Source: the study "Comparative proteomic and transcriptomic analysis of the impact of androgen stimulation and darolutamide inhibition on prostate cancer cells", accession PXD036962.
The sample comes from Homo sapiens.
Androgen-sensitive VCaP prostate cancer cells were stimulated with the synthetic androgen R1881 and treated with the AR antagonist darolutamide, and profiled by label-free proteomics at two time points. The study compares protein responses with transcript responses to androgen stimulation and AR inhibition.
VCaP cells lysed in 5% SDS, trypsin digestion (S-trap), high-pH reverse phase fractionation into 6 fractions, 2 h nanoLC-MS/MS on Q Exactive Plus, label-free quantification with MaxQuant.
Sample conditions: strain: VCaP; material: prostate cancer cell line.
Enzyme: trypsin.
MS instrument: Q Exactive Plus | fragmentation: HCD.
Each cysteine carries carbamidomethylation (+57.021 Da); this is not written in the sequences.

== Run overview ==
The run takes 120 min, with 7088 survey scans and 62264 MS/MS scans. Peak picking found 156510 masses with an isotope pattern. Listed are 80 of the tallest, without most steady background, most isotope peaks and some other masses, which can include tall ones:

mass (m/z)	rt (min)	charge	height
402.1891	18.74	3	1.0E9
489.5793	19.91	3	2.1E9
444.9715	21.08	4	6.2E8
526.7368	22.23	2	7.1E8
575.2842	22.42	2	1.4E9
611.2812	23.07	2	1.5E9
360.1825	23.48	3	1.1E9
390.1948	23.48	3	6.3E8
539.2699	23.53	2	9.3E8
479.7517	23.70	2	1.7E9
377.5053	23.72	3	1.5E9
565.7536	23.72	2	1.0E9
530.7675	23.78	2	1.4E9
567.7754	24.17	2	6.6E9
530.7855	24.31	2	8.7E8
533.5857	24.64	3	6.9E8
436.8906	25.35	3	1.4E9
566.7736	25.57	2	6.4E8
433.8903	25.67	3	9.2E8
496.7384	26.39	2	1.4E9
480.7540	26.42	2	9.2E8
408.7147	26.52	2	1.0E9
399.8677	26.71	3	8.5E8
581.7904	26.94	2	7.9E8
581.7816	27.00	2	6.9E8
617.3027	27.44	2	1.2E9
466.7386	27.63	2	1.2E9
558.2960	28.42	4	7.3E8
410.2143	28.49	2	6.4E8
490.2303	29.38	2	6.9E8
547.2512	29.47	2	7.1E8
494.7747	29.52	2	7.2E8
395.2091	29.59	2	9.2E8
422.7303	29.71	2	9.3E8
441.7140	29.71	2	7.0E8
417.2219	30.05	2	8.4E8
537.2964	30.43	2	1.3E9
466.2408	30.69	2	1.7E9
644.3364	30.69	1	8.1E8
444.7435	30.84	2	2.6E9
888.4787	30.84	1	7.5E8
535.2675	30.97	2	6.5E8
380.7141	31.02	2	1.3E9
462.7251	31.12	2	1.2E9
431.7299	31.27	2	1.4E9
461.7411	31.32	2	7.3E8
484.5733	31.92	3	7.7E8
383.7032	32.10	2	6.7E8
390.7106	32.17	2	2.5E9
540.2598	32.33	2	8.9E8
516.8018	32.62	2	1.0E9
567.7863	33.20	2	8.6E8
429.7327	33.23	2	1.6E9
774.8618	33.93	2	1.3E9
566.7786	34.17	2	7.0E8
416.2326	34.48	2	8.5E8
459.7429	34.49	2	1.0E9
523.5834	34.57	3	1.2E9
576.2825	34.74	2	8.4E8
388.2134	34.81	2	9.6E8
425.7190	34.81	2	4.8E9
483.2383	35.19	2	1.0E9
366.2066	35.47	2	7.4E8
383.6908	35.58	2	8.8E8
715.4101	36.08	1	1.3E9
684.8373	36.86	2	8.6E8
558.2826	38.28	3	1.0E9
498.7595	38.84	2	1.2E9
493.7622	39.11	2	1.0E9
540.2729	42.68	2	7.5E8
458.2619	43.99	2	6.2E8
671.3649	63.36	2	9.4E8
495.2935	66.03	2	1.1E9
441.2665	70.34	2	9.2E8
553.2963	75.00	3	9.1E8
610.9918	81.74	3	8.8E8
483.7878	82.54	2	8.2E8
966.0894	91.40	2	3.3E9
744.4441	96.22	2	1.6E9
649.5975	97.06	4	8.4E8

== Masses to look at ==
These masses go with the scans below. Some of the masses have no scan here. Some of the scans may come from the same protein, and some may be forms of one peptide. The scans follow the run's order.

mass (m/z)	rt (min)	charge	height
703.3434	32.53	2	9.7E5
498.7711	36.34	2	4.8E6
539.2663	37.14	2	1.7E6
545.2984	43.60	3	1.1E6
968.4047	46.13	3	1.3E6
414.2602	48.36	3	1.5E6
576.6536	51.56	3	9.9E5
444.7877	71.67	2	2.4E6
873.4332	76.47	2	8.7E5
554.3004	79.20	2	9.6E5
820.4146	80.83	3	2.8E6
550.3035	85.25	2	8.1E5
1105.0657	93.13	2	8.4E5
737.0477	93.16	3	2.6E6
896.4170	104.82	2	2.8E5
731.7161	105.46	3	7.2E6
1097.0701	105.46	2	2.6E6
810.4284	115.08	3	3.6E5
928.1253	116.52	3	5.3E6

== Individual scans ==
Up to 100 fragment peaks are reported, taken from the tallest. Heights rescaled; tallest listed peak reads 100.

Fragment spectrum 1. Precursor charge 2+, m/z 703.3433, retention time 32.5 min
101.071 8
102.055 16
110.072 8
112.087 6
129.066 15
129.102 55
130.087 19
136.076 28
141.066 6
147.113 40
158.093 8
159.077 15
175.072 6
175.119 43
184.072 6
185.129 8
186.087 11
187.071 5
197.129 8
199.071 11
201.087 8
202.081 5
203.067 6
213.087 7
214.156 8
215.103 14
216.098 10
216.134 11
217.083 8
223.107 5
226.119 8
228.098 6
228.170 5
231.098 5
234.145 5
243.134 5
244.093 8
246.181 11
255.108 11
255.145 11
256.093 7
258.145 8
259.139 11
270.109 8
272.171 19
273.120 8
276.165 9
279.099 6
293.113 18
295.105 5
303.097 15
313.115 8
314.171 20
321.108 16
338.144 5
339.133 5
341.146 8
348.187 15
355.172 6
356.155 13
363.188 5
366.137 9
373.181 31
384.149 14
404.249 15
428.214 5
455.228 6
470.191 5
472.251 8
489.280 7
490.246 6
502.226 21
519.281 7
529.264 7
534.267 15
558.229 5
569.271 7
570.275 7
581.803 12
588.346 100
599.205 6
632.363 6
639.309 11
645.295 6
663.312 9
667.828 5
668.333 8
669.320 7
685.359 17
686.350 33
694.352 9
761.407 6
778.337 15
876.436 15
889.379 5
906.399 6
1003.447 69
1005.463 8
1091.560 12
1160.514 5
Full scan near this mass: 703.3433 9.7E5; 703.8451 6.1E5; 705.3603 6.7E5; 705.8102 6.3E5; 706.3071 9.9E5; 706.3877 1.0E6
Peaks accounted for:
ion	m/z
y1 +K	147.113
y2 +V	246.181
y4 +SA	404.249
y5 +D	519.281
y6 +I	632.363
y7 +E	761.407
y8 +D	876.436
y10 +SK	1091.560
y11++ +A	581.803
y12++ +N[+0.9840]	639.309
y13++ +G	667.828
b2 +AG	129.066
b3 +N[+0.9840]	244.093
b7	645.295
b12	1160.514
y1-H2O	129.102
y1-NH3	130.087
y2-H2O	228.170
b5-H2O	384.149
a2	101.071
a3	216.098
parent-H2O++	694.352
imm E	102.055
Possible peptides:
#1 AGN[+0.9840]ASKDEIDSAVK	99%

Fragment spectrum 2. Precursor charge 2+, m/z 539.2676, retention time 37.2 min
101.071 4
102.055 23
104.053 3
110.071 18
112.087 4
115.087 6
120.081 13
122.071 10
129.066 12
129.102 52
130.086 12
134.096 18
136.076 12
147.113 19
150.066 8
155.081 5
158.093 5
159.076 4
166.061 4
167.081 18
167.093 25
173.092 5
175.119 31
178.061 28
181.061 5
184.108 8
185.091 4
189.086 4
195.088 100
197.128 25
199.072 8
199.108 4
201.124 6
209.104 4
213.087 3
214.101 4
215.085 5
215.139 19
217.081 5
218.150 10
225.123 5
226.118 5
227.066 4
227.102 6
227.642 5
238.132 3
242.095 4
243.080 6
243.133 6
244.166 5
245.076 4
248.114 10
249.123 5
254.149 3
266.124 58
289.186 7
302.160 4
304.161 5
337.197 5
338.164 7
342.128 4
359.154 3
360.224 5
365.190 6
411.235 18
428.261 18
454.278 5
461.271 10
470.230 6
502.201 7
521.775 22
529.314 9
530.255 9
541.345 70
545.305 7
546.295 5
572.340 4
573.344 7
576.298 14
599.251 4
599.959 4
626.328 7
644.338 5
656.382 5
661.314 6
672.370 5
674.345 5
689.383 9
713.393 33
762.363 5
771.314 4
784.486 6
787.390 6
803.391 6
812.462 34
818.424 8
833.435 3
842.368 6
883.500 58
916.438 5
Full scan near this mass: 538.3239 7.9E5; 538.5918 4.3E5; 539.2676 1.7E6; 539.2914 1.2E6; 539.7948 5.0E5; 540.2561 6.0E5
Peaks accounted for:
ion	m/z
y1 +K	147.113
y2 +A	218.150
y3 +A	289.186
y4 +A	360.224
y5 +T	461.271
y6 +D	576.298
y7 +L	689.383
y8 +E	818.424
y1-H2O	129.102
y1-NH3	130.086
y2-NH3	201.124
b2-H2O	242.095
b2-NH3	243.080
b5-H2O	599.251
b8-H2O	842.368
a1	101.071
parent-H2O++	530.255
imm E	102.055
imm M	104.053
Possible peptides:
#1 QMELDTAAAK	90%

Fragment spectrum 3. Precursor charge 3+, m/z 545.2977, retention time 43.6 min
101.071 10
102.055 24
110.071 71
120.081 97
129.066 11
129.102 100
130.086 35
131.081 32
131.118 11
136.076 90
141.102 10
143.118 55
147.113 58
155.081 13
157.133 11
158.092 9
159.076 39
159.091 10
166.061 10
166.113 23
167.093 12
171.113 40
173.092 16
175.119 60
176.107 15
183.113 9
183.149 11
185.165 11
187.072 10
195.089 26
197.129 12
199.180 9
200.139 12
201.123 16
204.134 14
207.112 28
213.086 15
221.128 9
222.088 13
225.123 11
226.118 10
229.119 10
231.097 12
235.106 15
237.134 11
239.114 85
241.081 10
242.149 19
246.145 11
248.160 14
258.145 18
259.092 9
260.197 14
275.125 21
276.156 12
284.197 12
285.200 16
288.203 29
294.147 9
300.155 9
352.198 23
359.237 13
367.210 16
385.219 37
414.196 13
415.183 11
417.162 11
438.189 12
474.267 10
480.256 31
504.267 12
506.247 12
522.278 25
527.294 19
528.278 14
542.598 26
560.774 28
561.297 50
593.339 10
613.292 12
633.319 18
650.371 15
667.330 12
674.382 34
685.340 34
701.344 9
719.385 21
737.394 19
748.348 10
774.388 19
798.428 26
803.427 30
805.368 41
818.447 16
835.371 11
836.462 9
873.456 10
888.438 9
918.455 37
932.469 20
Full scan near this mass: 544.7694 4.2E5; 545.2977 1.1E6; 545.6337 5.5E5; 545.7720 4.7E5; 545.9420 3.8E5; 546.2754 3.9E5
Peaks accounted for:
ion	m/z
y1 +K	147.113
y2 +T	248.160
y3 +H	385.219
y4 +H	522.278
y5 +Y	685.340
y6 +L	798.428
b2 +TH	239.114
b3 +L	352.198
b4 +Q	480.256
b5 +L	593.339
b7 +GS	737.394
b8 +V	836.462
y1-H2O	129.102
y1-NH3	130.086
y3-H2O	367.210
y4-H2O	504.267
y5-H2O	667.330
b7-H2O	719.385
b8-H2O	818.447
int(LGS)	258.145
int(YHH)	438.189
imm Q	101.071
imm H	110.071
imm Y	136.076
Possible peptides:
#1 THLQLGSVLYHHTK	99%

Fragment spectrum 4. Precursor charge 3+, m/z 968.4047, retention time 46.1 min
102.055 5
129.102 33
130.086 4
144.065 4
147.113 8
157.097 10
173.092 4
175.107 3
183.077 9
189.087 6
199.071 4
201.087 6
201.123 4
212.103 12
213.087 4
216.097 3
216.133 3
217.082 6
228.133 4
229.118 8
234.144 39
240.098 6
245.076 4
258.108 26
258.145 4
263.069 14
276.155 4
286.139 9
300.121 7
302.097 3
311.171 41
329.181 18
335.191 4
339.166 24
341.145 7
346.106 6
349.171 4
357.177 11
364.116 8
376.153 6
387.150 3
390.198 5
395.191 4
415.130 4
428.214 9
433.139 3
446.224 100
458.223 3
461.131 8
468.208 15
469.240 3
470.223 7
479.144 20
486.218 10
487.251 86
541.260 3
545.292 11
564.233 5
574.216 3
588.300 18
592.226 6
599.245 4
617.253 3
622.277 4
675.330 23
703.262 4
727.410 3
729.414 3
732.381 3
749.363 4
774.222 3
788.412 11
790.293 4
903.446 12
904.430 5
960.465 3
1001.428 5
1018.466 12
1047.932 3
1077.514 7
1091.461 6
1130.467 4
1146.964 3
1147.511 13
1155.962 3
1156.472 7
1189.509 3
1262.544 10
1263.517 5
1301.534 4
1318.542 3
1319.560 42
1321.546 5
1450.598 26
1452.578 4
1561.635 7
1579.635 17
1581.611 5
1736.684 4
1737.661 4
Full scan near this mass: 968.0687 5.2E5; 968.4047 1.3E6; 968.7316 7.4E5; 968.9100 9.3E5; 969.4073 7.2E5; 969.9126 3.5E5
Peaks accounted for:
ion	m/z
y1 +K	147.113
y2 +S	234.144
y3 +D	349.171
y4 +P	446.224
y5 +V	545.292
y7 +AL	729.414
y11	1189.509
y20++	1091.461
b2 +DT	217.082
b3 +M[+15.9949]	364.116
b4 +D	479.144
b5 +L	592.226
y1-H2O	129.102
y1-NH3	130.086
y2-H2O	216.133
y4-H2O	428.214
y12-NH3	1301.534
y21-H2O++	1146.964
b2-H2O	199.071
b3-CH4SO	300.121
b3-H2O	346.106
b4-H2O	461.131
b5-H2O	574.216
b6-H2O	703.262
b7-H2O	790.293
a2	189.087
a5	564.233
int(DDA)	302.097
int(M[+15.9949]DL)	376.153
imm E	102.055
Possible peptides:
#1 DTM[+15.9949]DLESSSSEEEKEDDDDALVPDSK as its M+1 isotope	99%

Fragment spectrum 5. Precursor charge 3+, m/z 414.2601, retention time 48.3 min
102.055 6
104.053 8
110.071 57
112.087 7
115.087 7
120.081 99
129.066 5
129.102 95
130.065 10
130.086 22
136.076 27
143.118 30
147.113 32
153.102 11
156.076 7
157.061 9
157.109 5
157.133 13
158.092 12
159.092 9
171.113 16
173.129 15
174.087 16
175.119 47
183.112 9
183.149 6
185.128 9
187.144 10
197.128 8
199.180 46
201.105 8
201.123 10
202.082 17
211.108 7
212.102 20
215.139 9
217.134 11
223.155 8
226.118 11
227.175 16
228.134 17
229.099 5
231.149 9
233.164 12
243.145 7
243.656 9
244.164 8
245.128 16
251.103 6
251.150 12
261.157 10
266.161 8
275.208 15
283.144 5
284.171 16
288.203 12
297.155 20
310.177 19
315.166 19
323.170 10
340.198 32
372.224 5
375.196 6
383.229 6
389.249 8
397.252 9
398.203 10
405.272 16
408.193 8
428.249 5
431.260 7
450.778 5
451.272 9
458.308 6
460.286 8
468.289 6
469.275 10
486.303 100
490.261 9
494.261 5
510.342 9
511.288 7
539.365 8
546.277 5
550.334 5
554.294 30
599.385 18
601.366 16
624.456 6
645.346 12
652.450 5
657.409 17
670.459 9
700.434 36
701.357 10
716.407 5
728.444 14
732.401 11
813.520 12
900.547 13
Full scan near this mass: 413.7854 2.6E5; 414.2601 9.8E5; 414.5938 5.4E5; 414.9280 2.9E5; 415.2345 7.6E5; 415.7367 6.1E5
Peaks accounted for:
ion	m/z
y1 +K	147.113
y2 +K	275.208
y3 +N	389.249
y4 +P	486.303
y4++	243.656
y5 +L	599.385
y6 +T	700.434
y7 +L	813.520
y8 +S	900.547
y8++	450.778
b2 +IL	227.175
b4 +NS	428.249
y1-H2O	129.102
y1-NH3	130.086
y3-NH3	372.224
y4-H2O	468.289
y4-NH3	469.275
a2	199.180
int(LNS-H2O)	297.155
int(LNS)	315.166
int(PNK)	340.198
Possible peptides:
#1 ILNSLTLPNKK	99%

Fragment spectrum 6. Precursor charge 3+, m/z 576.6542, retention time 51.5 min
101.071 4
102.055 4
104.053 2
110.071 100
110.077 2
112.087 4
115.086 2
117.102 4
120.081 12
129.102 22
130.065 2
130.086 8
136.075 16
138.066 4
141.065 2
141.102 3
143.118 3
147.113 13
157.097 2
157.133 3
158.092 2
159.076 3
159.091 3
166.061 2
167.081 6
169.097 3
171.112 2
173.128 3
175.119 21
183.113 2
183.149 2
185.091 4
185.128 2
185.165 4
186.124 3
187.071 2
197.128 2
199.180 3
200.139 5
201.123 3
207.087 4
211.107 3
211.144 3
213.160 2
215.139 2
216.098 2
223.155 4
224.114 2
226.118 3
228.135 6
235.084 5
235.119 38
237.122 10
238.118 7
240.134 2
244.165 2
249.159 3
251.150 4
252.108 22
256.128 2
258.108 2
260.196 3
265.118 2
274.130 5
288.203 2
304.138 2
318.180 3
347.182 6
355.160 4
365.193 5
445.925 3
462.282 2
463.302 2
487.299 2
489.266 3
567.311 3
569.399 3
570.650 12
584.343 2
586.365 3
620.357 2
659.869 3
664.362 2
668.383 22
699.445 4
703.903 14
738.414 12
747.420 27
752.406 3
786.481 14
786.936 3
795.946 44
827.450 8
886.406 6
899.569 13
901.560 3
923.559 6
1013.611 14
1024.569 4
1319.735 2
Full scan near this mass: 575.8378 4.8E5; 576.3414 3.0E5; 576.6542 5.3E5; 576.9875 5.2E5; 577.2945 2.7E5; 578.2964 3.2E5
Peaks accounted for:
ion	m/z
y1 +R	175.119
y7	827.450
y10++ +ALR	584.343
y12++ +PA	668.383
y13++ +A	703.903
y14++ +S	747.420
y15++ +P	795.946
b2 +HP	235.119
y1-NH3	158.092
y12-NH3++	659.869
y14-H2O++	738.414
y15-H2O++	786.936
b3-H2O	304.138
parent-H2O+++	570.650
int(SA-H2O)	141.065
int(AP-CO)	141.102
int(PS-CO)	157.097
int(AL-CO)	157.133
int(SA)	159.076
int(PS-H2O)	167.081
int(AP)	169.097
int(PS)	185.091
int(AL)	185.128
int(PSA-H2O)	238.118
int(APA)	240.134
int(PSA)	256.128
imm H	110.071
imm R-NH3	112.087
imm W	159.091
Possible peptides:
#1 HPSAPAALRPNWALAR	90%
Probable co-eluting peptide: HNISLVAQLR, 2+, precursor 575.84. Ions: b2 252.108, y2 288.203, b3 365.193, y4 487.299, y5 586.365, y6 699.445, y7 786.481, y8 899.569, y9 1013.611

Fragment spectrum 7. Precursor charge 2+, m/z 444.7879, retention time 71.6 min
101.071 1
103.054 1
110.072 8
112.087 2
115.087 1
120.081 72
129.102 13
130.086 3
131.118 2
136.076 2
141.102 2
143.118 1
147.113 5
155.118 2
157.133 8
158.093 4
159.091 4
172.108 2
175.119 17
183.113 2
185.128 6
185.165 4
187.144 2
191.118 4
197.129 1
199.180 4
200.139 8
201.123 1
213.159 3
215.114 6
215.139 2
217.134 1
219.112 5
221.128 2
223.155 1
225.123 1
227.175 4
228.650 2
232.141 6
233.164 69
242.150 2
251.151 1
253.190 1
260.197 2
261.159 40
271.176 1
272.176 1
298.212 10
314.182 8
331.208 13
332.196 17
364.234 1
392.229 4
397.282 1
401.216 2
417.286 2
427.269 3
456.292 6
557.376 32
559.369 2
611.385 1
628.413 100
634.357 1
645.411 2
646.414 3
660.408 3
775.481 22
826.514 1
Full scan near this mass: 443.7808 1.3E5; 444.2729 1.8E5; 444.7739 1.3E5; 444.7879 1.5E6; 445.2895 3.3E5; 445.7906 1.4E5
Peaks accounted for:
ion	m/z
y1 +R	175.119
y2 +G	232.141
y3 +V	331.208
y5 +II	557.376
y6 +A	628.413
y7 +F	775.481
b2 +LF	261.159
b3 +A	332.196
y1-NH3	158.093
y2-NH3	215.114
y6-NH3	611.385
b4-H2O	427.269
a2	233.164
int(AI-CO)	157.133
int(AI)	185.128
int(IV-CO)	185.165
int(FA-CO)	191.118
int(II-CO)	199.180
int(IV)	213.159
int(FA)	219.112
int(II)	227.175
int(AII)	298.212
int(AIIV)	397.282
imm R-NH3	112.087
imm F	120.081
Possible peptides:
#1 LFAIIVGR	99%

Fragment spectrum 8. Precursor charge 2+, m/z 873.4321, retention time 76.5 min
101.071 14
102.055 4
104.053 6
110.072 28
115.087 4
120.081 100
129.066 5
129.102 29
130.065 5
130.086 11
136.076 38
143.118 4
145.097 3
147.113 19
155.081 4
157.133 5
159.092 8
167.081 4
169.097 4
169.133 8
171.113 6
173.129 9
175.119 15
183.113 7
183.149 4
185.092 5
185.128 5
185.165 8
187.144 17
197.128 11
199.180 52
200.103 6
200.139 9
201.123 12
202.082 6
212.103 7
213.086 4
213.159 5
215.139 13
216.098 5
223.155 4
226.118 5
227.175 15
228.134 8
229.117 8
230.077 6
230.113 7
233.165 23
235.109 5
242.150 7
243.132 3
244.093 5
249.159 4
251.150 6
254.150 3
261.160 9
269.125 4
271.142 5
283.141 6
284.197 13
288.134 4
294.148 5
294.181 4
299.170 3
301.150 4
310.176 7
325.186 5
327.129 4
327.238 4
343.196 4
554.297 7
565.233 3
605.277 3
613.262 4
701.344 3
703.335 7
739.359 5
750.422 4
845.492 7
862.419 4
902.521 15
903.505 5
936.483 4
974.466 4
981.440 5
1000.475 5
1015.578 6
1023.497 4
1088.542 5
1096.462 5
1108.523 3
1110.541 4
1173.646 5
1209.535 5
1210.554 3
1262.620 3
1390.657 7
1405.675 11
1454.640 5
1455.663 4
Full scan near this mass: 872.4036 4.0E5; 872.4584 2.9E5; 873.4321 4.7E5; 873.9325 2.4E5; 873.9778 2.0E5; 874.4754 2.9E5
Peaks accounted for: no assignments
Possible peptides: unidentified

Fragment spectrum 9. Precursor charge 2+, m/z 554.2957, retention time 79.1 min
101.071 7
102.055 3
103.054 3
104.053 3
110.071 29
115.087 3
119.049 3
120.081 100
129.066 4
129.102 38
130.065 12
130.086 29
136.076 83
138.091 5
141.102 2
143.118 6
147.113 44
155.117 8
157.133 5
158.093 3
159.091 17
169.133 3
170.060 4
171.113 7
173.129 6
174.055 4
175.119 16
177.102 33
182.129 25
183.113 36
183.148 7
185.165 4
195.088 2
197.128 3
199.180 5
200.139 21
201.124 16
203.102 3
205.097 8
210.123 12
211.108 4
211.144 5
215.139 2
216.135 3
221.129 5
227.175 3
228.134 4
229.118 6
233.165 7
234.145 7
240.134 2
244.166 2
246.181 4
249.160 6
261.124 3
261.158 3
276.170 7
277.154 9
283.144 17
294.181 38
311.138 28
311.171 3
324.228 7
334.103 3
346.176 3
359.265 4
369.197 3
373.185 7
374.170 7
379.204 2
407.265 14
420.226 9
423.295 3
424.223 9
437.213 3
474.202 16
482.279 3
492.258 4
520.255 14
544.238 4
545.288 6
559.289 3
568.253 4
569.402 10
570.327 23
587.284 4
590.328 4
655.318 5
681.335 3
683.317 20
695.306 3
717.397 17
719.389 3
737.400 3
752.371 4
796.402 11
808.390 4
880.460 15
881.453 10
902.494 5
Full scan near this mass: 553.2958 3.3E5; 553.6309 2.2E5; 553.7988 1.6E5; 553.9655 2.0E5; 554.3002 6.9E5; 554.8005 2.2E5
Peaks accounted for:
ion	m/z
y1 +K	147.113
y2 +F	294.181
y3 +L	407.265
y4 +Y	570.327
y5 +F	717.397
y6 +Y	880.460
b2 +QV	228.134
y1-H2O	129.102
y1-NH3	130.086
y2-H2O	276.170
y2-NH3	277.154
b2-H2O	210.123
b2-NH3	211.108
b3-H2O	373.185
b3-NH3	374.170
b4-H2O	520.255
b5-H2O	683.317
b6-H2O	796.402
a1	101.071
a2	200.139
parent-H2O++	545.288
int(LF-CO)	233.165
int(LF)	261.158
int(YF-CO)	283.144
int(YF)	311.138
int(FYL)	424.223
int(YFY)	474.202
int(YFYL)	587.284
imm F	120.081
imm Y	136.076
Possible peptides:
#1 QVYFYLFK	99%
Probable co-eluting peptide: LSGLHGQDLFGIWSK, 3+, precursor 553.30. Ions: b2 201.124, y2 234.145, y3 420.226, y5 590.328, y6 737.400, b8 808.390

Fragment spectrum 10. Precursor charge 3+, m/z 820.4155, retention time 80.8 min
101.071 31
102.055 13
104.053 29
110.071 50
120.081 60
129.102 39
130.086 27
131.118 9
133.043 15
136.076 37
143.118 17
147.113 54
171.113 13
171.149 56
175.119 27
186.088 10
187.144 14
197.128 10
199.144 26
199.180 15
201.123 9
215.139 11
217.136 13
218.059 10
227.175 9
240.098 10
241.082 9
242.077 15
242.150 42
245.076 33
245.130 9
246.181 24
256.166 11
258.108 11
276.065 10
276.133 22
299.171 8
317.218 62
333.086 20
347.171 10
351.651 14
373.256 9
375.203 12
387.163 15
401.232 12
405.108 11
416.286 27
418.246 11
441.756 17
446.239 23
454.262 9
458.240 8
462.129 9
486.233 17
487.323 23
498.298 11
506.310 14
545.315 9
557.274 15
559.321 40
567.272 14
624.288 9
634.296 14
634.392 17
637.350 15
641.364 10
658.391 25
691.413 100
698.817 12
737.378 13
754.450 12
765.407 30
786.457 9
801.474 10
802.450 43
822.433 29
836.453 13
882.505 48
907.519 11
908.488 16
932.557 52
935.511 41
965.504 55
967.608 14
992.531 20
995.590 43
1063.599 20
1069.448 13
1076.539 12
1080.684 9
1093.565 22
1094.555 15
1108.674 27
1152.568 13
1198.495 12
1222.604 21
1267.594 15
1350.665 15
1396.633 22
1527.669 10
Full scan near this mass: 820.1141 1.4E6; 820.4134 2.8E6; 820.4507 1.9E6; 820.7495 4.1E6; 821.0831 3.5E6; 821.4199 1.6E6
Peaks accounted for:
ion	m/z
y1 +K	147.113
y2 +V	246.181
y3 +A	317.218
y4 +V	416.286
y5 +A	487.323
y6 +F	634.392
y7 +G	691.413
y9 +LQ	932.557
y10 +M	1063.599
b2 +VV	199.144
b3 +G	256.166
b5 +IH	506.310
b6 +M	637.350
b7 +Q	765.407
b8 +G	822.433
b9 +L	935.511
b10 +G	992.531
b11 +C	1152.568
b12 +D	1267.594
b12++	634.296
b13 +E	1396.633
b13++	698.817
b14 +M	1527.669
y1-H2O	129.102
y1-NH3	130.086
y8-NH3	802.450
a2	171.149
a9	907.519
int(GI-CO)	143.118
int(GI)	171.113
int(QG)	186.088
int(ML-CO)	217.136
int(GC)	218.059
int(LQ)	242.150
int(DE)	245.076
int(ML)	245.130
int(CD)	276.065
int(GFA)	276.133
int(QGL)	299.171
int(GCD)	333.086
int(GFAV)	375.203
int(CDE)	405.108
int(LQGF)	446.239
int(GCDE)	462.129
imm Q	101.071
imm E	102.055
imm M	104.053
imm H	110.071
imm F	120.081
imm C(cam)	133.043
Possible peptides:
#1 VVGIHMQGLGCDEMLQGFAVAVK	99%
Probable co-eluting peptide: LLREELQLLQEQGSYVGEVVR, 3+, precursor 820.12. Ions: y1 175.119, b2 227.175, y3 373.256, y5 559.321, b5 641.364, y6 658.391, b6 754.450, b7 882.505, y8 908.488, y9 965.504, b8 995.590, y10 1093.565, b9 1108.674, y11 1222.604, y12 1350.665

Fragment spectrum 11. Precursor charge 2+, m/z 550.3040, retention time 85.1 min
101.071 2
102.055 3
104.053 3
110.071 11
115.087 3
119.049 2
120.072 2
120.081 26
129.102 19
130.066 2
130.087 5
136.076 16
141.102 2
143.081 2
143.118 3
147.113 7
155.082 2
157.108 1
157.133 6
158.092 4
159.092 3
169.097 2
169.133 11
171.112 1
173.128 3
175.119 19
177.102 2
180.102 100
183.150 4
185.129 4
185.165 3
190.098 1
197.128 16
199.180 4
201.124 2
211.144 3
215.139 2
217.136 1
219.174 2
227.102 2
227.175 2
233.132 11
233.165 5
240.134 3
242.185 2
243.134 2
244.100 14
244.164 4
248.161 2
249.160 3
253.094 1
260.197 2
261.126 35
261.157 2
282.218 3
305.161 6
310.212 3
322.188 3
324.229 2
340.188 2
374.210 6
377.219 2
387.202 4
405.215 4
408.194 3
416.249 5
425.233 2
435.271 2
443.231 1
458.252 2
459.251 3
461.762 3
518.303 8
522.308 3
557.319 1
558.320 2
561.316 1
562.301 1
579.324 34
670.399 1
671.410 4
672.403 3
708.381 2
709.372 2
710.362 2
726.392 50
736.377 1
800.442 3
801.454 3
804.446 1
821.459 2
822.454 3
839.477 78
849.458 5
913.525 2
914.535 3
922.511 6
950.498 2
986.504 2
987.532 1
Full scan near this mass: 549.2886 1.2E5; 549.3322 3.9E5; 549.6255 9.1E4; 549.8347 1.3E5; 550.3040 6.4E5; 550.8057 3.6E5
Peaks accounted for:
ion	m/z
y1 +R	175.119
y2 +F	322.188
y3 +I	435.271
y4 +S	522.308
y5 +G	579.324
y6 +F	726.392
y7 +L	839.477
y8 +M[+15.9949]	986.504
b2 +LM[+15.9949]	261.126
b3 +L	374.210
y1-H2O	157.108
y1-NH3	158.092
y2-NH3	305.161
y5-H2O	561.316
y5-NH3	562.301
y6-H2O	708.381
y6-NH3	709.372
y7-H2O	821.459
y7-NH3	822.454
y8-CH4SO	922.511
b2-CH4SO	197.128
b3-CH4SO	310.212
a2	233.132
parent-CH4SO++	518.303
int(SI-CO)	173.128
int(SI)	201.124
int(LF-CO)	233.165
int(LF)	261.157
int(LFGS)	405.215
int(M[+15.9949]LF)	408.194
imm M	104.053
imm F	120.081
Possible peptides:
#1 LM[+15.9949]LFGSIFR	99%

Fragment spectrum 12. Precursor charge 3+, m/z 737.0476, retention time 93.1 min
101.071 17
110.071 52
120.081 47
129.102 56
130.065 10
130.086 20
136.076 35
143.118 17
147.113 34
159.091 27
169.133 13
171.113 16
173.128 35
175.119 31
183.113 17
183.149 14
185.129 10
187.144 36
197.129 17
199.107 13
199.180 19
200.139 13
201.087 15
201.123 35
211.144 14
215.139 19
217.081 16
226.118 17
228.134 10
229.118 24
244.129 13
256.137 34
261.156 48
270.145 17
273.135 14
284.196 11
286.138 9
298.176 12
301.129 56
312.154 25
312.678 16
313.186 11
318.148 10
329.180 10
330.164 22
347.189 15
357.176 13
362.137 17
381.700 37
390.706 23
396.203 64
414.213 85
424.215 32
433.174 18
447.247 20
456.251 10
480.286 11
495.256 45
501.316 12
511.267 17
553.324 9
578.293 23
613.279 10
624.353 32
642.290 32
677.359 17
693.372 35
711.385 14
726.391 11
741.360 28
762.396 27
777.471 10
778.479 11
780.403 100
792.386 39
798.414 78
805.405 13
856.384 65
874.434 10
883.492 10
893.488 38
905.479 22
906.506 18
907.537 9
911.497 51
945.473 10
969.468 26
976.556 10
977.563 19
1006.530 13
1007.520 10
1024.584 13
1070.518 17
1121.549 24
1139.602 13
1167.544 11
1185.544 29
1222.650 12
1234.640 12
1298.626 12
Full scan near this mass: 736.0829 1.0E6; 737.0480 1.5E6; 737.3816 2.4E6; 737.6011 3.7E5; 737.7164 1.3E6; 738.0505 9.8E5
Peaks accounted for:
ion	m/z
y1 +K	147.113
y2 +N	261.156
y3 +Y	424.215
y4 +A	495.256
y5 +M[+15.9949]	642.290
y6 +V	741.360
y7 +D	856.384
y8 +L	969.468
y9 +T	1070.518
y10 +D	1185.544
y11 +L	1298.626
b2 +HY	301.129
b3 +L	414.213
b4 +P	511.267
b4++	256.137
b5 +L	624.353
b5++	312.678
b6 +S	711.385
b7 +S	798.414
b8 +I	911.497
b8++	456.251
b9 +L	1024.584
b10 +D	1139.602
y1-H2O	129.102
y1-NH3	130.086
y2-NH3	244.129
y5-CH4SO	578.293
y6-CH4SO	677.359
y7-CH4SO	792.386
y10-CH4SO	1121.549
y10-H2O	1167.544
b3-H2O	396.203
b6-H2O	693.372
b6-H2O++	347.189
b7-H2O	780.403
b7-H2O++	390.706
b8-H2O	893.488
b8-H2O++	447.247
b11-H2O	1222.650
a2	273.135
int(LS-CO)	173.128
int(LS-H2O)	183.113
int(LP-CO)	183.149
int(TL-CO)	187.144
int(TL-H2O)	197.129
int(LS)	201.123
int(LP)	211.144
int(TL)	215.139
int(DT)	217.081
int(LD)	229.118
int(PLS)	298.176
int(LDT-H2O)	312.154
int(VM[+15.9949]A)	318.148
int(LDT)	330.164
int(DVM[+15.9949])	362.137
int(DVM[+15.9949]A)	433.174
imm H	110.071
imm Y	136.076
Possible peptides:
#1 HYLPLSSILDTLDVM[+15.9949]AYNK	99%

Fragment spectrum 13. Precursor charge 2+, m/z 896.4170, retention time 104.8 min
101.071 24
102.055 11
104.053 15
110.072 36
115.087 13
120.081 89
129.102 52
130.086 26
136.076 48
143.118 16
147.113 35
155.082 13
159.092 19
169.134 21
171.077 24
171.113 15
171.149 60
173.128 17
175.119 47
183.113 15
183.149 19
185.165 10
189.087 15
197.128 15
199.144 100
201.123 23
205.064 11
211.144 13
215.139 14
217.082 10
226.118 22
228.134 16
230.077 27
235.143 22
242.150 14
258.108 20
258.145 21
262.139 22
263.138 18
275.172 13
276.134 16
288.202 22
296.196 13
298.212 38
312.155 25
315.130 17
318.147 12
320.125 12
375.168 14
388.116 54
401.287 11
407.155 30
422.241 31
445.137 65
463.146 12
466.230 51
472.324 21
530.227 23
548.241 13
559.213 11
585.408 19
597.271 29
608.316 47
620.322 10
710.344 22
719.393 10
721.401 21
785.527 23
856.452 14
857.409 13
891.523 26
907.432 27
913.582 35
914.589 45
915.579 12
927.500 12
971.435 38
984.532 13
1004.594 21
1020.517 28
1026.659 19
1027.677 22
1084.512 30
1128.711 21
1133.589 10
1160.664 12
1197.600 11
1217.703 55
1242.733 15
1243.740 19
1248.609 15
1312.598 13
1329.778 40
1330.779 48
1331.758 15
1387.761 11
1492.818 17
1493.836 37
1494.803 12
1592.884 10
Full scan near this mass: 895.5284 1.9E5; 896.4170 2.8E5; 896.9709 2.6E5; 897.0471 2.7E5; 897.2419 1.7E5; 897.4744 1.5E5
Peaks accounted for:
ion	m/z
y1 +K	147.113
y2 +D	262.139
y4 +GF	466.230
y5 +M	597.271
y8 +NM[+15.9949]L	971.435
y9 +I	1084.512
y10 +I	1197.600
b2 +ST	189.087
y1-H2O	129.102
y1-NH3	130.086
y8-CH4SO	907.432
y9-CH4SO	1020.517
b2-H2O	171.077
b3-H2O	258.108
b4-H2O	315.130
imm M	104.053
imm F	120.081
Possible peptides:
#1 STSGFDIINM[+15.9949]LMGFDK	99%
Probable co-eluting peptide: EEM[+15.9949]GIGGVLGLLWFQK, 2+, precursor 896.97. Ions: y2 275.172, y3 422.241, b4 463.146, y4 608.316, y5 721.401, y8 1004.594, y11 1217.703, y12 1330.779

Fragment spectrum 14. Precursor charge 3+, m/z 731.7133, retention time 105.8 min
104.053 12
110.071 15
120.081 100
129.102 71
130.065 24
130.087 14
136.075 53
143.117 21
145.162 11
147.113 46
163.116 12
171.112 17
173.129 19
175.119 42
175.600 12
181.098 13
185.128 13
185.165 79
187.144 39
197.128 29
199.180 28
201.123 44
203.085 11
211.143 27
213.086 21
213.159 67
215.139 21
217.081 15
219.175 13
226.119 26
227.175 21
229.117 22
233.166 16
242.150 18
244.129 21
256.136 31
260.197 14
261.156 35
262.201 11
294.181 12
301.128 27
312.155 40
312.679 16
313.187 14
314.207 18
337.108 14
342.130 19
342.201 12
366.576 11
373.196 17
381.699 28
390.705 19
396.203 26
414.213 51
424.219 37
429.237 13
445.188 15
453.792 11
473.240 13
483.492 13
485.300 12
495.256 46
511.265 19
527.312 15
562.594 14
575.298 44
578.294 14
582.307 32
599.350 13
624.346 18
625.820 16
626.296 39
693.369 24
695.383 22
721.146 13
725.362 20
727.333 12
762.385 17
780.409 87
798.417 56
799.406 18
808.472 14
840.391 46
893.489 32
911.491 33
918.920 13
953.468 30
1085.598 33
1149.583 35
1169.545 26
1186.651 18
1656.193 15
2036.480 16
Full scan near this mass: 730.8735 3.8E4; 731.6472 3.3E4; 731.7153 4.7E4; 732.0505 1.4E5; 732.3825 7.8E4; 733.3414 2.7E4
Compared with scan 12, this peptide measures about 16.00 Da lighter. The peaks in common include that scan's b5, b5++, b7, b8, y1, y2, y3 and y4. Shifted by that mass: that scan's y5 to 626.296, y6 to 725.362, y7 to 840.391, y8 to 953.468, y10 to 1169.545.
Peaks accounted for:
ion	m/z
y1 +K	147.113
y2 +N	261.156
y3 +Y	424.219
y4 +A	495.256
y5 +M	626.296
y6 +V	725.362
y7 +D	840.391
y8 +L	953.468
y10 +DT	1169.545
b2 +HY	301.128
b3 +L	414.213
b4 +P	511.265
b4++	256.136
b5 +L	624.346
b5++	312.679
b7 +SS	798.417
b8 +I	911.491
y1-H2O	129.102
y1-NH3	130.087
y2-NH3	244.129
b3-H2O	396.203
b6-H2O	693.369
b7-H2O	780.409
b7-H2O++	390.705
b8-H2O	893.489
int(SIL)	314.207
int(ILD)	342.201
int(SILD)	429.237
imm M	104.053
imm H	110.071
imm Y	136.075
Possible peptides:
#1 HYLPLSSILDTLDVMAYNK	99%

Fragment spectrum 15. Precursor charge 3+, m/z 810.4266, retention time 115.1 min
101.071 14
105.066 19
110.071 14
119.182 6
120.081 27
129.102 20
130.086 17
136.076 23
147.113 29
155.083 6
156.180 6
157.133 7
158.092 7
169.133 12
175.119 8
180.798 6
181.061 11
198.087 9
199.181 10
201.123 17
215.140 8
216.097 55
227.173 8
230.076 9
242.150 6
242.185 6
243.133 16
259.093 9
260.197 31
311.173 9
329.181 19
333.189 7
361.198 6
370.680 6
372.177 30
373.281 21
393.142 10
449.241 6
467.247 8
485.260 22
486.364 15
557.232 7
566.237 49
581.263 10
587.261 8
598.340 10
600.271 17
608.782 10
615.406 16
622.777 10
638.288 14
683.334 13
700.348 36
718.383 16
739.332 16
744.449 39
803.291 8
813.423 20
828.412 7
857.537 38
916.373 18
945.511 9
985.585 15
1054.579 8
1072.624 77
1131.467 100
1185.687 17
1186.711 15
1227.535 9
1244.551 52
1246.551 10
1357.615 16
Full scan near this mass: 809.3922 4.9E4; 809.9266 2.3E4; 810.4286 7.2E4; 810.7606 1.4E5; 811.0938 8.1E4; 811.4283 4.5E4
Peaks accounted for:
ion	m/z
y1 +K	147.113
y2 +L	260.197
y3 +I	373.281
y4 +L	486.364
y5 +E	615.406
y6 +E	744.449
y7 +L	857.537
y8 +Q	985.585
y9 +S	1072.624
b2 +SQ	216.097
b3 +L	329.181
b5 +DH	581.263
b6 +G	638.288
b7 +T	739.332
b10 +YND	1131.467
b10++	566.237
b11 +L	1244.551
b11++	622.777
y1-H2O	129.102
y1-NH3	130.086
y2-H2O	242.185
b2-H2O	198.087
b3-H2O	311.173
b10-H2O++	557.232
b11-NH3	1227.535
int(LI-CO)	199.181
int(IS)	201.123
int(LE-CO)	215.140
int(LI)	227.173
int(ND)	230.076
int(QL)	242.150
int(LE)	243.133
int(EE)	259.093
int(LEE)	372.177
int(YND)	393.142
int(LEEL)	485.260
imm Q	101.071
imm H	110.071
imm Y	136.076
Possible peptides:
#1 SQLDHGTYNDLISQLEELILK	99%

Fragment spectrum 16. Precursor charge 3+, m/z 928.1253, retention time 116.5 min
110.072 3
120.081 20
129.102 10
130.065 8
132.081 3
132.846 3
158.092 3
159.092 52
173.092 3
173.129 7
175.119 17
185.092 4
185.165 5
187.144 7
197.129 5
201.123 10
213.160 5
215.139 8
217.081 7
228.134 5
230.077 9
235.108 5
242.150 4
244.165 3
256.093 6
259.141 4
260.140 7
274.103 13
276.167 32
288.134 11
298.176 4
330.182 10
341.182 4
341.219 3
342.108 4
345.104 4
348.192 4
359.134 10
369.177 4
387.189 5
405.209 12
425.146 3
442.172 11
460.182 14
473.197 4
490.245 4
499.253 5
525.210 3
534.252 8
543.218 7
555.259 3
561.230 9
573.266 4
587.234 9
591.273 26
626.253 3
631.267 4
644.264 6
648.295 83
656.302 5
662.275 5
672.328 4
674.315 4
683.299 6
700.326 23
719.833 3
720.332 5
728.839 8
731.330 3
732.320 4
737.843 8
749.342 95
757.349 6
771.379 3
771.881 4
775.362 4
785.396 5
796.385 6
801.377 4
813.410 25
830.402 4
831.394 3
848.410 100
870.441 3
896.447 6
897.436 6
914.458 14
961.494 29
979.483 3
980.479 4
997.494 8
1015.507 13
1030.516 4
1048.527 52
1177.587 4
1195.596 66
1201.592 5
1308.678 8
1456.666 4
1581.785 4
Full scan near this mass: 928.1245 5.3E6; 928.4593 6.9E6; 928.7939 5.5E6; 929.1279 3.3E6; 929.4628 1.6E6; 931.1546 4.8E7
Peaks accounted for:
ion	m/z
y1 +R	175.119
y2 +T	276.167
y3 +E	405.209
y4 +E	534.252
y5 +G	591.273
y6 +G	648.295
y7 +T	749.342
y8 +V	848.410
y9 +I	961.494
y10 +S	1048.527
y11 +F	1195.596
y12 +I	1308.678
y15 +GDT	1581.785
b2 +ND	230.077
b3 +D	345.104
b4 +K	473.197
b6 +NI	700.326
b7 +L	813.410
b8 +T	914.458
b9 +T	1015.507
b10 +W	1201.592
b13++ +GDT	737.843
y1-NH3	158.092
y2-NH3	259.141
y5-H2O	573.266
y6-NH3	631.267
y7-H2O	731.330
y7-NH3	732.320
y8-H2O	830.402
y10-H2O	1030.516
y11-H2O	1177.587
b6-NH3	683.299
b7-NH3	796.385
b8-H2O	896.447
b8-NH3	897.436
b9-H2O	997.494
b9-H2O++	499.253
b13-H2O	1456.666
b13-H2O++	728.839
a6	672.328
int(SI-CO)	173.129
int(IV-CO)	185.165
int(LT-CO)	187.144
int(LT-H2O)	197.129
int(SI)	201.123
int(IV)	213.160
int(LT)	215.139
int(DT)	217.081
int(NI)	228.134
int(FS)	235.108
int(GDT-H2O)	256.093
int(TW-CO)	260.140
int(GDT)	274.103
int(TW)	288.134
int(IFS-H2O)	330.182
int(NIL)	341.219
int(IFS)	348.192
int(WGD)	359.134
int(GDTI)	387.189
int(TWGD)	460.182
imm F	120.081
imm W	159.092
Possible peptides:
#1 NDDKNILTTWGDTIFSIVTGGEETR	99%

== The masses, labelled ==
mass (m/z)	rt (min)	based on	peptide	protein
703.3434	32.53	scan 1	AGN[+0.9840]ASKDEIDSAVK	WARS1
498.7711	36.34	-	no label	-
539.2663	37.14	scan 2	QMELDTAAAK	PPP1R13L
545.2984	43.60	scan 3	THLQLGSVLYHHTK	MAU2
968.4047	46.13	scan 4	DTM[+15.9949]DLESSSSEEEKEDDDDALVPDSK as its M+1 isotope	MIA3
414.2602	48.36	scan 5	ILNSLTLPNKK	RICTOR
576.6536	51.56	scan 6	HPSAPAALRPNWALAR	TRIM4
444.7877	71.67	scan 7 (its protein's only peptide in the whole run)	LFAIIVGR	OMA1 (rests on one peptide)
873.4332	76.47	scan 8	no label	-
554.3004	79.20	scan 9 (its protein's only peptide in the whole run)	QVYFYLFK	KAT2A (or a close relative) (rests on one peptide)
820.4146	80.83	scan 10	VVGIHMQGLGCDEMLQGFAVAVK	GSR
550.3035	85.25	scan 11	LM[+15.9949]LFGSIFR	DHX57
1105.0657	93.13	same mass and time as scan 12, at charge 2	HYLPLSSILDTLDVM[+15.9949]AYNK	HEXA
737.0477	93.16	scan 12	HYLPLSSILDTLDVM[+15.9949]AYNK	HEXA
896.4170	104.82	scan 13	STSGFDIINM[+15.9949]LMGFDK	ARMH3
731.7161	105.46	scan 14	HYLPLSSILDTLDVMAYNK	HEXA
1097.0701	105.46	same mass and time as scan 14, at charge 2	HYLPLSSILDTLDVMAYNK	HEXA
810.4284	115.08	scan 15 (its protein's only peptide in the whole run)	SQLDHGTYNDLISQLEELILK	HPS5 (rests on one peptide)
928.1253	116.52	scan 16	NDDKNILTTWGDTIFSIVTGGEETR	MIA3

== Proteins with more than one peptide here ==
- Scans 4 and 16: 2 peptides of Transport and Golgi organization protein 1 homolog (MIA3, Q5JRA6). These scans cover residues 374-424 of its 1907 residues.